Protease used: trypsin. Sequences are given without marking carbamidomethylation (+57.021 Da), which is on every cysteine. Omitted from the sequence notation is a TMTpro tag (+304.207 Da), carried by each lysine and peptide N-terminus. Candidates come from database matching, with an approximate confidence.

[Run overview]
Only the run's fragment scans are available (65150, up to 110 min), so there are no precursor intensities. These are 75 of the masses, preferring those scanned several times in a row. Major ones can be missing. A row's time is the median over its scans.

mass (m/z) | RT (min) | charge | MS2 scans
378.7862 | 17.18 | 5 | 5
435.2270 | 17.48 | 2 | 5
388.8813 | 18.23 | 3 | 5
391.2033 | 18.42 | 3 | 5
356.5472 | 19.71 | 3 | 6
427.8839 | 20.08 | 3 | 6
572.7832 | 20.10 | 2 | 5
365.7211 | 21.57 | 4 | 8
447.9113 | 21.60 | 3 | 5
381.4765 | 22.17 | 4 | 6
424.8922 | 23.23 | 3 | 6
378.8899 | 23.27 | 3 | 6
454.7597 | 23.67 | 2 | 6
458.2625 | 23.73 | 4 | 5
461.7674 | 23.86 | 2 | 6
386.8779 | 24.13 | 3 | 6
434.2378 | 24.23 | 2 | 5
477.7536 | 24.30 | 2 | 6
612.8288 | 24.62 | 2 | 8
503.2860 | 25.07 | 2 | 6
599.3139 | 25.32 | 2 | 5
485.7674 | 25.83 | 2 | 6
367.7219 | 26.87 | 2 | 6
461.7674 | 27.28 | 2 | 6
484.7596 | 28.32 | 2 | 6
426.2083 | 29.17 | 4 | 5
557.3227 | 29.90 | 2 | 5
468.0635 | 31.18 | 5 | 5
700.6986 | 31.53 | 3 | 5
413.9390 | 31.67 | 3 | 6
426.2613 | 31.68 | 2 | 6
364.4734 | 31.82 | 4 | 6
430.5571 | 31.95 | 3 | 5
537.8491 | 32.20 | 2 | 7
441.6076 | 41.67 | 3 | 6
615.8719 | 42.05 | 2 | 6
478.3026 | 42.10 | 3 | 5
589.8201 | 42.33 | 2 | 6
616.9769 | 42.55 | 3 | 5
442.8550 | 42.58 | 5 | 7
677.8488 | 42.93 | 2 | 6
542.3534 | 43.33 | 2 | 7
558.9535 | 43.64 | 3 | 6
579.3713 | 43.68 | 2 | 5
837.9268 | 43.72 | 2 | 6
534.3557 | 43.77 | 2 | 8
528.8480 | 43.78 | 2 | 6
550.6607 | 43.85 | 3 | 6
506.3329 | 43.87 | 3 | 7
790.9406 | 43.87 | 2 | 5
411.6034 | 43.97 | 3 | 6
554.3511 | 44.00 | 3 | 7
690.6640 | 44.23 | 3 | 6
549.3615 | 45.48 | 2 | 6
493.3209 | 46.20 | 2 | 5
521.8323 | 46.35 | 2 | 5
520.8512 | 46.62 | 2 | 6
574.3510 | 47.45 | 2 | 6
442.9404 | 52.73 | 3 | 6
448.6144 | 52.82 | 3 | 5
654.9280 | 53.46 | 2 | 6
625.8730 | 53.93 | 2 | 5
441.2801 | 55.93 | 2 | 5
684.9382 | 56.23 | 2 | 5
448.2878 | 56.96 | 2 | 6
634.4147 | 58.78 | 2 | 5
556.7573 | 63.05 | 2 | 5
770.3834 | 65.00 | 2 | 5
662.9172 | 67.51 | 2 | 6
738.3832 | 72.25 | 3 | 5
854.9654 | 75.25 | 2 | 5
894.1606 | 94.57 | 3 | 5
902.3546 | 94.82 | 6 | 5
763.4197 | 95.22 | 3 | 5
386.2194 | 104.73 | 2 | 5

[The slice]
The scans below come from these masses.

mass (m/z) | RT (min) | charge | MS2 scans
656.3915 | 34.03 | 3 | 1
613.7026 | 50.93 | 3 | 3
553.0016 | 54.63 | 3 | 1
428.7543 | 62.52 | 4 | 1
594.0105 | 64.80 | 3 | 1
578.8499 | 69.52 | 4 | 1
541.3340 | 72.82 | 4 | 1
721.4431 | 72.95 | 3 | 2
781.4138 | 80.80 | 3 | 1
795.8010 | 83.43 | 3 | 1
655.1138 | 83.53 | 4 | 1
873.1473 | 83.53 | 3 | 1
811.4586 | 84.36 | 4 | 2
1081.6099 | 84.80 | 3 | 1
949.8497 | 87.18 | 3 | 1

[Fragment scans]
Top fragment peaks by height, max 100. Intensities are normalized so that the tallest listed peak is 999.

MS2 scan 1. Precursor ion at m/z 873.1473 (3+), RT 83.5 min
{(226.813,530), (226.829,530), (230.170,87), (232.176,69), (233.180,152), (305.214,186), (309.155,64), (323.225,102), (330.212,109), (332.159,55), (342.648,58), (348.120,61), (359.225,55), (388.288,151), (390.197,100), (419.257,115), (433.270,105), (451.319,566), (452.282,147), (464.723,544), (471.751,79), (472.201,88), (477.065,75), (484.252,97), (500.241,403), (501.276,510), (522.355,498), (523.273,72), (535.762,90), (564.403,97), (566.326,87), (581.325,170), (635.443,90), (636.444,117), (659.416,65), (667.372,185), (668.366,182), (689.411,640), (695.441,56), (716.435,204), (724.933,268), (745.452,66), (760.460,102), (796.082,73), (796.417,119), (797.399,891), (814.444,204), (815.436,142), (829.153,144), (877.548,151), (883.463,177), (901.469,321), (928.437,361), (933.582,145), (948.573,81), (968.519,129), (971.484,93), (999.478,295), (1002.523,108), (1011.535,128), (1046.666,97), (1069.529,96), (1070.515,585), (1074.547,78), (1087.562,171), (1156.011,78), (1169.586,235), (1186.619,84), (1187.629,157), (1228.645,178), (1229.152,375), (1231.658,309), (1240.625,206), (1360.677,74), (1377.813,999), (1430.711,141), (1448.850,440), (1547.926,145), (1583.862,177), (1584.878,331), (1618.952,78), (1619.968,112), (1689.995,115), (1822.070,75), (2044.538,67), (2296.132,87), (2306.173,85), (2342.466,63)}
Matched peaks: 501.276 [y5]; 933.582 [y6]; 1046.666 [y7]; 1377.813 [y10]; 689.411 [y10++]; 1448.850 [y11]; 724.933 [y11++]; 1547.926 [y12]; 1618.952 [y13]; 1689.995 [y14]; 452.282 [b1]; 581.325 [b2]; 668.366 [b3]; 797.399 [b4]; 928.437 [b5]; 999.478 [b6]; 1070.515 [b7]; 1169.586 [b8]; 1240.625 [b9]; 484.252 [y5-NH3]; 971.484 [a6]; 332.159 [int(PSF)]; 348.120 [int(SEM)]; 877.548 [int(PSFLK)]; 305.214 [intact tag]; 1619.968 [y13 iso1]
Candidate: FESEMAAVAPSFLKPGTAR (99%)

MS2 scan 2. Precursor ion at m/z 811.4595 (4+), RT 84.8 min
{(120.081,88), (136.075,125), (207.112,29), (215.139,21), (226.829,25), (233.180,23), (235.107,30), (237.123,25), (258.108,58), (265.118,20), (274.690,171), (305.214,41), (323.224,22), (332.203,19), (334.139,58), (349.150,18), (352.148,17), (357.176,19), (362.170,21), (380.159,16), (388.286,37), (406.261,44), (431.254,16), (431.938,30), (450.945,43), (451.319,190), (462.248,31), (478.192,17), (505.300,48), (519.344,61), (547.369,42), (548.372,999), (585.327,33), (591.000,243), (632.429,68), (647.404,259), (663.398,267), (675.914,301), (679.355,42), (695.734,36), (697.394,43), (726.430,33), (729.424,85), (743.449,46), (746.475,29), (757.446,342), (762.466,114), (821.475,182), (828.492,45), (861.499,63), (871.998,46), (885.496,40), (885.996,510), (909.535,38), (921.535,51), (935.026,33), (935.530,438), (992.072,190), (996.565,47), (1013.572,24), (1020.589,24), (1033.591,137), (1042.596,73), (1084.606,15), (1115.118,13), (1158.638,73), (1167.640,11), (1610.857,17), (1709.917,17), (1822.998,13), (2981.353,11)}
Matched peaks: 451.319 [y1]; 548.372 [y2]; 274.690 [y2++]; 663.398 [y3]; 332.203 [y3++]; 762.466 [y4]; 909.535 [y5]; 996.565 [y6]; 406.261 [b1]; 519.344 [b2]; 632.429 [b3]; 746.475 [b4]; 861.499 [b5]; 647.404 [b6++]; 675.914 [b7++]; 757.446 [b8++]; 821.475 [b9++]; 885.996 [b10++]; 935.530 [b11++]; 992.072 [b12++]; 1042.596 [b13++]; 1167.640 [b15++]; 1033.591 [b13-H2O++]; 1115.118 [b14-H2O++]; 1158.638 [b15-H2O++]; 207.112 [int(SF-CO)]; 215.139 [int(IT)]; 235.107 [int(SF)]; 237.123 [int(TY-CO)]; 258.108 [int(QE)]; 265.118 [int(TY)]; 334.139 [int(TYS-H2O)]; 349.150 [int(GYQ)]; 352.148 [int(TYS)]; 357.176 [int(QEV)]; 362.170 [int(FVD)]; 478.192 [int(GYQE)]; 120.081 [Imm-F]; 136.075 [Imm-Y]; 305.214 [intact tag]
Candidate: TLLNDKGYQEVITYSFVDPK (99%)

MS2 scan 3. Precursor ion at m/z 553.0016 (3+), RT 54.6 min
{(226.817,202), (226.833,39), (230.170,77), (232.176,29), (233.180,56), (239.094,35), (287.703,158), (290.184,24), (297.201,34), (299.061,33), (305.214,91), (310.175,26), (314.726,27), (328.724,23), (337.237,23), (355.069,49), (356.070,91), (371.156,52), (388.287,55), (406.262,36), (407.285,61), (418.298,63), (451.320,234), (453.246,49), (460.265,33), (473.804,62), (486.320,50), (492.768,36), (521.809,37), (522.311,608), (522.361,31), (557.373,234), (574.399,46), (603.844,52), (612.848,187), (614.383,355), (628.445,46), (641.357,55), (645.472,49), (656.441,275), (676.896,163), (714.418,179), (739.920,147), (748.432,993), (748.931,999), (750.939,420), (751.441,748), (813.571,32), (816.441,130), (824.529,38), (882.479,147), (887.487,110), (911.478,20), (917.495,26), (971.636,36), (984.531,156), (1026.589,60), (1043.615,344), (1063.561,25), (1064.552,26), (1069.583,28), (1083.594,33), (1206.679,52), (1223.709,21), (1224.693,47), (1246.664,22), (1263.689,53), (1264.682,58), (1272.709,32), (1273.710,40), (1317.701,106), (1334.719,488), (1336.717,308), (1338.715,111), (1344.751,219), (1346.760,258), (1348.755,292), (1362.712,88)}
Matched peaks: 451.320 [y1]; 614.383 [y2]; 816.441 [y4]; 984.531 [y6]; 492.768 [y6++]; 1083.594 [y7]; 418.298 [b1]; 574.399 [b2]; 287.703 [b2++]; 337.237 [b3++]; 1043.615 [b7]; 522.311 [b7++]; 1206.679 [b8]; 603.844 [b8++]; 557.373 [b2-NH3]; 656.441 [b3-NH3]; 328.724 [b3-NH3++]; 824.529 [b5-NH3]; 1026.589 [b7-NH3]; 645.472 [a3]; 371.156 [int(PASD)]; 305.214 [intact tag]
Candidate: LRVPASDYK (99%)

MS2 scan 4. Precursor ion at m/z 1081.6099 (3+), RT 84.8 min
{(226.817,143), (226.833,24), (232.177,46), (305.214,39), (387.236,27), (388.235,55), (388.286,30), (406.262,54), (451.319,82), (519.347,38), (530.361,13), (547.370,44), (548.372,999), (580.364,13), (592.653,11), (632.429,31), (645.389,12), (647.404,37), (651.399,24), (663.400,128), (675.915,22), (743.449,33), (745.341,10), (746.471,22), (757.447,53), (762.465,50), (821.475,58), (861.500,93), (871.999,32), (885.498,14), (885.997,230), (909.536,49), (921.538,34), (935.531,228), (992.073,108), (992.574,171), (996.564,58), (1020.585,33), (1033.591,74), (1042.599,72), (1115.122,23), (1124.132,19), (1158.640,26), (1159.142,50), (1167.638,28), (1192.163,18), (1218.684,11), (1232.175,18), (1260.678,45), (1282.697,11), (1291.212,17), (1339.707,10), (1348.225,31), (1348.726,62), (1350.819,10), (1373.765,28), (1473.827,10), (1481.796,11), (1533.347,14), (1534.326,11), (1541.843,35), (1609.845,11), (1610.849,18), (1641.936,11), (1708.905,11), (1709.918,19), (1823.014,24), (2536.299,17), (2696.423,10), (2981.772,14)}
Same neutral mass as scan 2, in a different charge state and at about the same time. The peaks in common include that scan's b13++, b15++, y1, y2, y3, y4, y5 and y6.
Matched peaks: 451.319 [y1]; 548.372 [y2]; 663.400 [y3]; 762.465 [y4]; 909.536 [y5]; 996.564 [y6]; 1260.678 [y8]; 1373.765 [y9]; 406.262 [b1]; 519.347 [b2]; 632.429 [b3]; 746.471 [b4]; 861.500 [b5]; 647.404 [b6++]; 1350.819 [b7]; 675.915 [b7++]; 757.447 [b8++]; 1641.936 [b9]; 821.475 [b9++]; 885.997 [b10++]; 935.531 [b11++]; 992.073 [b12++]; 1042.599 [b13++]; 1124.132 [b14++]; 1167.638 [b15++]; 1348.225 [b18++]; 530.361 [y2-H2O]; 645.389 [y3-H2O]; 1033.591 [b13-H2O++]; 1115.122 [b14-H2O++]; 1158.640 [b15-H2O++]; 1159.142 [b15-NH3++]; 1232.175 [b16-H2O++]; 1339.707 [b18-NH3++]; 305.214 [intact tag]; 992.574 [b12++ iso1]; 1348.726 [b18++ iso1]
Candidate: TLLNDKGYQEVITYSFVDPK (99%)

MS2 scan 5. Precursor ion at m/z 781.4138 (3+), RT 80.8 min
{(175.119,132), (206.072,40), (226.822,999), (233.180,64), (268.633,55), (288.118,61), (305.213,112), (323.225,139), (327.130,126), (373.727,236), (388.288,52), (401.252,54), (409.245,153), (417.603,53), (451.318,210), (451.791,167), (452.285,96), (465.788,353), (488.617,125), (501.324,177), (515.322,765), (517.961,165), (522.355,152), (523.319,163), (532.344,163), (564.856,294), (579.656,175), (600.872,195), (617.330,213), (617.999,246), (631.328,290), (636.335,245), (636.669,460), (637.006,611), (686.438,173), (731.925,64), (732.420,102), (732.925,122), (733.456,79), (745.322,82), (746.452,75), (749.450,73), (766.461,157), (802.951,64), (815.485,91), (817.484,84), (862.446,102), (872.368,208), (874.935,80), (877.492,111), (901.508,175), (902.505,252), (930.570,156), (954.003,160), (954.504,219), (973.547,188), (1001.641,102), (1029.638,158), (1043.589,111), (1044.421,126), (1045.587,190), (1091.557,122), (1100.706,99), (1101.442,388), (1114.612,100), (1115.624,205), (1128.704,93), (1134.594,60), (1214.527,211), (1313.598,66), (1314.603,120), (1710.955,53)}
Matched peaks: 175.119 [y1]; 872.368 [y8]; 1044.421 [y10]; 1101.442 [y11]; 1214.527 [y12]; 1313.598 [y13]; 746.452 [b4]; 373.727 [b4++]; 817.484 [b5]; 409.245 [b5++]; 930.570 [b6]; 465.788 [b6++]; 1029.638 [b7]; 515.322 [b7++]; 1128.704 [b8]; 564.856 [b8++]; 1001.641 [a7]; 1100.706 [a8]; 305.213 [intact tag]
Candidate: RGIDALVVIGGDGSYMGAMR (90%)

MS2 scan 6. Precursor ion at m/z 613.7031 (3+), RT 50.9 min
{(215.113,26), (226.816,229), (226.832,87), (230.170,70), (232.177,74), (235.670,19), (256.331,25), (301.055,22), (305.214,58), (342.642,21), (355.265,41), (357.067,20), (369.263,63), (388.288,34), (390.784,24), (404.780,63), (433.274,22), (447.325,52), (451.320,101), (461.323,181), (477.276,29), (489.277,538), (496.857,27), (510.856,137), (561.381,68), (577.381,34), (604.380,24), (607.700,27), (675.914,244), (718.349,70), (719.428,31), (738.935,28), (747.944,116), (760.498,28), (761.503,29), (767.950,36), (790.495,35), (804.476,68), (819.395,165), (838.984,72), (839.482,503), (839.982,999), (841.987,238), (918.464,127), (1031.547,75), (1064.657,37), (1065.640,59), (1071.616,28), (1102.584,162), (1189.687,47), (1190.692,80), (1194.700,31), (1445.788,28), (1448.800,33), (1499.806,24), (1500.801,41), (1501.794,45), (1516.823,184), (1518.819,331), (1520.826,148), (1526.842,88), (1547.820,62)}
Matched peaks: 489.277 [y5]; 718.349 [y8]; 819.395 [y9]; 918.464 [y10]; 1031.547 [y11]; 1102.584 [y12]; 369.263 [b1++]; 404.780 [b2++]; 461.323 [b3++]; 510.856 [b4++]; 561.381 [b5++]; 675.914 [b8++]; 719.428 [b9++]; 747.944 [b10++]; 215.113 [y2-NH3]; 738.935 [b10-H2O++]; 607.700 [parent-H2O+++]; 305.214 [intact tag]
Candidate: KALVTGGDSGIGR (99%)

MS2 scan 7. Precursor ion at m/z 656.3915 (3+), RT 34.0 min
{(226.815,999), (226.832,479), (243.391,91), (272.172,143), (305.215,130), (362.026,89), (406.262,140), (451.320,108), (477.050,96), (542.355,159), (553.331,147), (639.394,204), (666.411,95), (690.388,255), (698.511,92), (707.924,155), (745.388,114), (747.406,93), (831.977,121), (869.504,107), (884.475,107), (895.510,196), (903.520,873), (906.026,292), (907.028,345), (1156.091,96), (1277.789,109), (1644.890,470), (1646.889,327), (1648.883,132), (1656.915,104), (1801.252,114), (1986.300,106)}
Matched peaks: 451.320 [y1]; 542.355 [y4++]; 1277.789 [y6]; 639.394 [y6++]; 707.924 [y7++]; 406.262 [b1]; 553.331 [b2]; 690.388 [b3]; 747.406 [b4]; 884.475 [b5]; 305.215 [intact tag]
Candidate: TFHGHAEKK (99%)

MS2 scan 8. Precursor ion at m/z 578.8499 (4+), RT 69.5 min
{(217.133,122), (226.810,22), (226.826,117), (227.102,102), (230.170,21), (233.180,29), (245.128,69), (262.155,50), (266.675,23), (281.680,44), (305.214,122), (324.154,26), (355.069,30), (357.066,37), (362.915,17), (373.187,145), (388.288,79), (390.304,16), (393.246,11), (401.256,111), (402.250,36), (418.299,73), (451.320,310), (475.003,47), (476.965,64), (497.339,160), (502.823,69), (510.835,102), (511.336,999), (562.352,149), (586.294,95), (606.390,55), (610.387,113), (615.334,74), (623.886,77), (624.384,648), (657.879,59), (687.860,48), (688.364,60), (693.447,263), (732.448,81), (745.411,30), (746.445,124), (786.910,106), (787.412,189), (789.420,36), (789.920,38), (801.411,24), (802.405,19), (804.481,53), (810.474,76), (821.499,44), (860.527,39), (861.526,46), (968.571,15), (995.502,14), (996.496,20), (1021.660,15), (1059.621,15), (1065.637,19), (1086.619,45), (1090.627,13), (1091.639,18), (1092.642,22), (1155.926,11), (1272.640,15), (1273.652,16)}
Matched peaks: 451.320 [y1]; 693.447 [y3]; 821.499 [y4]; 968.571 [y5]; 418.299 [b1]; 1021.660 [b4]; 511.336 [b4++]; 624.384 [b6++]; 746.445 [b8++]; 810.474 [b9++]; 562.352 [y2-H2O]; 281.680 [y2-H2O++]; 804.481 [y4-NH3]; 402.250 [y4-H2O++]; 502.823 [b4-NH3++]; 390.304 [a1]; 217.133 [int(PF-CO)]; 227.102 [int(PE)]; 245.128 [int(PF)]; 324.154 [int(PEP)]; 373.187 [int(PFQ)]; 305.214 [intact tag]
Candidate: LNGKPEPFQLEK (99%)

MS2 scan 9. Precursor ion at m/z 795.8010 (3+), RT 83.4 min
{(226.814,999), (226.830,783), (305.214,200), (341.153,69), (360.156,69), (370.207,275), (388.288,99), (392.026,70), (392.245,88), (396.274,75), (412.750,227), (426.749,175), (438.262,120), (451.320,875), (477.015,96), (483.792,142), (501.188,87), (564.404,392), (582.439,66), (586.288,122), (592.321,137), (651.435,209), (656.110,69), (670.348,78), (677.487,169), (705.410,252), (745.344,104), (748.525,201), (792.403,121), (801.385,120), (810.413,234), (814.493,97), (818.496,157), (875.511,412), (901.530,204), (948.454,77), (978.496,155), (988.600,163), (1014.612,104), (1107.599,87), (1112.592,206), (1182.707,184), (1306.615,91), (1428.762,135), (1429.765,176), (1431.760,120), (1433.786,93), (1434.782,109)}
Matched peaks: 451.320 [y1]; 564.404 [y2]; 651.435 [y3]; 814.493 [y4]; 901.530 [y5]; 1014.612 [y6]; 1182.707 [y8]; 592.321 [b3]; 705.410 [b4]; 818.496 [b5]; 875.511 [b6]; 988.600 [b7]; 305.214 [intact tag]
Candidate: ASEIIGISQPALSYSIK (99%)

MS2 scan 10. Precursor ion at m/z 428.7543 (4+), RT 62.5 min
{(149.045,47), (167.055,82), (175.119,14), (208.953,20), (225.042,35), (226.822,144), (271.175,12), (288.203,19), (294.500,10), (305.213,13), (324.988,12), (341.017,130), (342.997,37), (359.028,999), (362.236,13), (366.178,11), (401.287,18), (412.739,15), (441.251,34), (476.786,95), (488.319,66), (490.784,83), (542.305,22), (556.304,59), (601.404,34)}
Matched peaks: 175.119 [y1]; 288.203 [y2]; 401.287 [y3]; 488.319 [y4]; 601.404 [y5]; 412.739 [b4++]; 441.251 [b5++]; 294.500 [b5+++]; 490.784 [b6++]; 556.304 [b7++]; 271.175 [y2-NH3]; 305.213 [intact tag]
Candidate: HRPEGVMLSILR (99%)

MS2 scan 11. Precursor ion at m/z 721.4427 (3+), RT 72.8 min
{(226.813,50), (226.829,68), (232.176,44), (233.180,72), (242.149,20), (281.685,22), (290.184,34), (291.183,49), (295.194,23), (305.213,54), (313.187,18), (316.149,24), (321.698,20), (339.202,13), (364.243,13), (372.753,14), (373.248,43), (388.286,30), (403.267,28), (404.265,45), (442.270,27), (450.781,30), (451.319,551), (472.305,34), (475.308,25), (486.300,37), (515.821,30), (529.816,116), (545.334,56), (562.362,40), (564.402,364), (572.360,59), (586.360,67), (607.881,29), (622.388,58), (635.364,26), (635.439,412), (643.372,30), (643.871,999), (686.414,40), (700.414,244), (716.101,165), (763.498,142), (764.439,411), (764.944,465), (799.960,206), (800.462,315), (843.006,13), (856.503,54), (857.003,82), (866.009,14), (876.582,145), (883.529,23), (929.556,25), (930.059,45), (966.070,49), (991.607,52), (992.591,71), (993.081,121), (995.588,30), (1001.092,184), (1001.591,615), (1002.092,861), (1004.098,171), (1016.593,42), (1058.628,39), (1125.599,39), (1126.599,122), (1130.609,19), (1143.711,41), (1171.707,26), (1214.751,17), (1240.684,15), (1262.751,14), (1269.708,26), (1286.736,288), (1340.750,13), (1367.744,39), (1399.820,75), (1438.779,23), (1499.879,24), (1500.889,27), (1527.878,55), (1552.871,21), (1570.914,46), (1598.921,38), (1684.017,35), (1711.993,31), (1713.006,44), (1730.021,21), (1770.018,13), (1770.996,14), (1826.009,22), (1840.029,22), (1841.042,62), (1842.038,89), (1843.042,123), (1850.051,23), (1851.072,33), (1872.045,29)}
Matched peaks: 451.319 [y1]; 564.402 [y2]; 635.439 [y3]; 763.498 [y4]; 876.582 [y5]; 991.607 [y6]; 1262.751 [y9]; 562.362 [b2]; 281.685 [b2++]; 450.781 [b5++]; 486.300 [b6++]; 1058.628 [b7]; 529.816 [b7++]; 1171.707 [b8]; 586.360 [b8++]; 1286.736 [b9]; 643.871 [b9++]; 1399.820 [b10]; 700.414 [b10++]; 1527.878 [b11]; 764.439 [b11++]; 1598.921 [b12]; 799.960 [b12++]; 1711.993 [b13]; 856.503 [b13++]; 545.334 [b2-NH3]; 321.698 [b3-NH3++]; 883.529 [b5-NH3]; 442.270 [b5-NH3++]; 1269.708 [b9-NH3]; 635.364 [b9-NH3++]; 1143.711 [a8]; 1499.879 [a11]; 1570.914 [a12]; 242.149 [int(IQ)]; 313.187 [int(IQA)]; 316.149 [int(SLD)]; 339.202 [int(PIQ)]; 305.213 [intact tag]; 764.944 [b11++ iso1]; 800.462 [b12++ iso1]; 857.003 [b13++ iso1]; 1500.889 [a11 iso1]; 1713.006 [b13 iso1]
Candidate: TRPIQASLDLQALK (99%)

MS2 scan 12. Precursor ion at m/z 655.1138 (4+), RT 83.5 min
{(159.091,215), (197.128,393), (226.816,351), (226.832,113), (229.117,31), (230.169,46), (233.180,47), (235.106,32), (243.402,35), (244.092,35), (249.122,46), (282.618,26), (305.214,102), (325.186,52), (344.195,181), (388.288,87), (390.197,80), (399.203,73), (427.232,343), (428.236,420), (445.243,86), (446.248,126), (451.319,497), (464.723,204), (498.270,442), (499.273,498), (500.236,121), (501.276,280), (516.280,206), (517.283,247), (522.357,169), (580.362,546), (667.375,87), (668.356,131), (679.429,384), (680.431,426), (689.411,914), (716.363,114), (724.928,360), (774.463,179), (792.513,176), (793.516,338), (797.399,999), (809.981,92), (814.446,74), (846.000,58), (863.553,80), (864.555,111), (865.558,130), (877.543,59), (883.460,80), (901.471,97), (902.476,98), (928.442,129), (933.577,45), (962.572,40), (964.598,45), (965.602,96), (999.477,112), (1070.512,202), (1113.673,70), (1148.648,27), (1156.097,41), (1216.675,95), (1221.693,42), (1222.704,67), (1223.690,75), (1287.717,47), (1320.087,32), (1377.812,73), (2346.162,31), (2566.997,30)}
Same neutral mass as scan 1, in a different charge state and at about the same time. Recurring here: scan 1's b5, b6, b7, y5, y6, y10, y10++ and y11++.
Matched peaks: 501.276 [y5]; 933.577 [y6]; 1377.812 [y10]; 689.411 [y10++]; 724.928 [y11++]; 774.463 [y12++]; 809.981 [y13++]; 668.356 [b3]; 797.399 [b4]; 928.442 [b5]; 999.477 [b6]; 1070.512 [b7]; 445.243 [int(PSFL)]; 877.543 [int(PSFLK)]; 305.214 [intact tag]
Candidate: FESEMAAVAPSFLKPGTAR (99%)

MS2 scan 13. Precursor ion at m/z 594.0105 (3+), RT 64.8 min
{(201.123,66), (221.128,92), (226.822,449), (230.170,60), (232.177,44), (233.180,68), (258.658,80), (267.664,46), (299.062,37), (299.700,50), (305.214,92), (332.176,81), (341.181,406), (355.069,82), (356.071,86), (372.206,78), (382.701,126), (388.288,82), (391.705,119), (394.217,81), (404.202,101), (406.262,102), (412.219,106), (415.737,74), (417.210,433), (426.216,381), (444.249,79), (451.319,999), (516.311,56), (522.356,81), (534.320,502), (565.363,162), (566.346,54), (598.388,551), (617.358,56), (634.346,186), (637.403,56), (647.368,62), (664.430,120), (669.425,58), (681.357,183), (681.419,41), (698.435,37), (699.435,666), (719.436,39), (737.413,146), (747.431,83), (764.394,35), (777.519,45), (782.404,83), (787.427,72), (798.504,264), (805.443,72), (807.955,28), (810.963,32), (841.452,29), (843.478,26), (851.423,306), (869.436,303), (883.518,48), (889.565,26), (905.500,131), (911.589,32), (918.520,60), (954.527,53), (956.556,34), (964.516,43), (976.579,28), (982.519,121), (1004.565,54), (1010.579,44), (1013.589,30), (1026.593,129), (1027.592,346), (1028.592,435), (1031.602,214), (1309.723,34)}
Matched peaks: 451.319 [y1]; 598.388 [y2]; 299.700 [y2++]; 699.435 [y3]; 798.504 [y4]; 911.589 [y5]; 406.262 [b1]; 534.320 [b2]; 681.357 [b3]; 782.404 [b4]; 869.436 [b5]; 982.519 [b6]; 681.419 [y3-H2O]; 516.311 [b2-H2O]; 617.358 [b3-CH4SO]; 764.394 [b4-H2O]; 805.443 [b5-CH4SO]; 851.423 [b5-H2O]; 918.520 [b6-CH4SO]; 964.516 [b6-H2O]; 954.527 [a6]; 201.123 [int(SI)]; 305.214 [intact tag]
Candidate: TQM[+15.9949]TSIVTFK (99%)
Probable second peptide in the scan: NTNITGVIVNK, 3+, precursor 594.37. Ions: 565.363 [y2]; 634.346 [b3]; 664.430 [y3]; 747.431 [b4]; 777.519 [y4]; 905.500 [b6]; 1004.565 [b7]

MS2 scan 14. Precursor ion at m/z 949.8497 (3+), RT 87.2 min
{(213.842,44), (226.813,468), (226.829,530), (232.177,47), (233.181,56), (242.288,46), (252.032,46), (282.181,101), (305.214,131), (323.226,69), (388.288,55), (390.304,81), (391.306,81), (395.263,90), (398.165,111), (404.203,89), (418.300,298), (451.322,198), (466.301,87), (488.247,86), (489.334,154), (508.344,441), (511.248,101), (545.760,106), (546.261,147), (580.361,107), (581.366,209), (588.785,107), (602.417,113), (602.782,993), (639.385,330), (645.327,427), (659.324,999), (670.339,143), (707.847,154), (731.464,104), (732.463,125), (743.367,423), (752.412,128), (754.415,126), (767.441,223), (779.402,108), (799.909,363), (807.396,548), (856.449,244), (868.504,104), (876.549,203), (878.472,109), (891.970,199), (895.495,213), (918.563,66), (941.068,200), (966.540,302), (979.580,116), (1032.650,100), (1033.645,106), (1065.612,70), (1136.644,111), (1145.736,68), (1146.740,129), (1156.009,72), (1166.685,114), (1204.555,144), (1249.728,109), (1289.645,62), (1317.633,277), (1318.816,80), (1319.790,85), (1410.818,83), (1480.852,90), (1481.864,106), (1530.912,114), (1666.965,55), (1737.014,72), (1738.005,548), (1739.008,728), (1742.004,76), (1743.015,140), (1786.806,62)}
Matched peaks: 451.322 [y1]; 508.344 [y2]; 639.385 [y3]; 767.441 [y4]; 895.495 [y5]; 966.540 [y6]; 1065.612 [y7]; 1136.644 [y8]; 1249.728 [y9]; 1530.912 [y12]; 670.339 [b3]; 807.396 [b4]; 404.203 [b4++]; 488.247 [b6++]; 545.760 [b7++]; 1204.555 [b8]; 602.782 [b8++]; 1317.633 [b9]; 659.324 [b9++]; 707.847 [b10++]; 743.367 [b11++]; 799.909 [b12++]; 856.449 [b13++]; 891.970 [b14++]; 878.472 [y5-NH3]; 779.402 [a4]; 1289.645 [a9]; 282.181 [int(IPA)]; 395.263 [int(IPAI)]; 398.165 [int(PADN)]; 466.301 [int(PAILA)]; 511.248 [int(PADNI)]; 305.214 [intact tag]
Candidate: DYSHPADNIPAILAVAQQMGK (99%)

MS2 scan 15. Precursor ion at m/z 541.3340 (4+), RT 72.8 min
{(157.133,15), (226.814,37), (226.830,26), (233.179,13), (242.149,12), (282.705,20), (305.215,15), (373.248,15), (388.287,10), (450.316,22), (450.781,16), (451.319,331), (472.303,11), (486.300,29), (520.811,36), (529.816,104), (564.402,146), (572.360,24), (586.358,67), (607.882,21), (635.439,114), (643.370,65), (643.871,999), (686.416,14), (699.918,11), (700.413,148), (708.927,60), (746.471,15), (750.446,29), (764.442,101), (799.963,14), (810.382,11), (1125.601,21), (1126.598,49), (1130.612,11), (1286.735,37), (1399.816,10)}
The same neutral mass as scan 11, in a different charge state and at about the same time. Shared peaks include scan 11's b9++, b10, b10++, b11++, b12++, y1, y2 and y3.
Matched peaks: 451.319 [y1]; 564.402 [y2]; 282.705 [y2++]; 635.439 [y3]; 450.781 [b5++]; 486.300 [b6++]; 529.816 [b7++]; 586.358 [b8++]; 1286.735 [b9]; 643.871 [b9++]; 1399.816 [b10]; 700.413 [b10++]; 764.442 [b11++]; 799.963 [b12++]; 746.471 [y4-NH3]; 520.811 [b7-H2O++]; 242.149 [int(IQ)]; 305.215 [intact tag]
Candidate: TRPIQASLDLQALK (99%)

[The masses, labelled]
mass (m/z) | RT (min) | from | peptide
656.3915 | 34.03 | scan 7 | TFHGHAEKK
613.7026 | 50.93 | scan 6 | KALVTGGDSGIGR
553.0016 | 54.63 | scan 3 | LRVPASDYK
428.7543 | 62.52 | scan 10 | HRPEGVMLSILR
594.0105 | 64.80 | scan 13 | TQM[+15.9949]TSIVTFK
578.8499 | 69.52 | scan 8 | LNGKPEPFQLEK
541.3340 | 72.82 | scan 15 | TRPIQASLDLQALK
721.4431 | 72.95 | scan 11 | TRPIQASLDLQALK
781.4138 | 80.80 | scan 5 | RGIDALVVIGGDGSYMGAMR
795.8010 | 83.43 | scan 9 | ASEIIGISQPALSYSIK
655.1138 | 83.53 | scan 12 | FESEMAAVAPSFLKPGTAR
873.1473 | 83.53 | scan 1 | FESEMAAVAPSFLKPGTAR
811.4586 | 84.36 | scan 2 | TLLNDKGYQEVITYSFVDPK
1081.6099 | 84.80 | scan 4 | TLLNDKGYQEVITYSFVDPK
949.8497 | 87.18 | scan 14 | DYSHPADNIPAILAVAQQMGK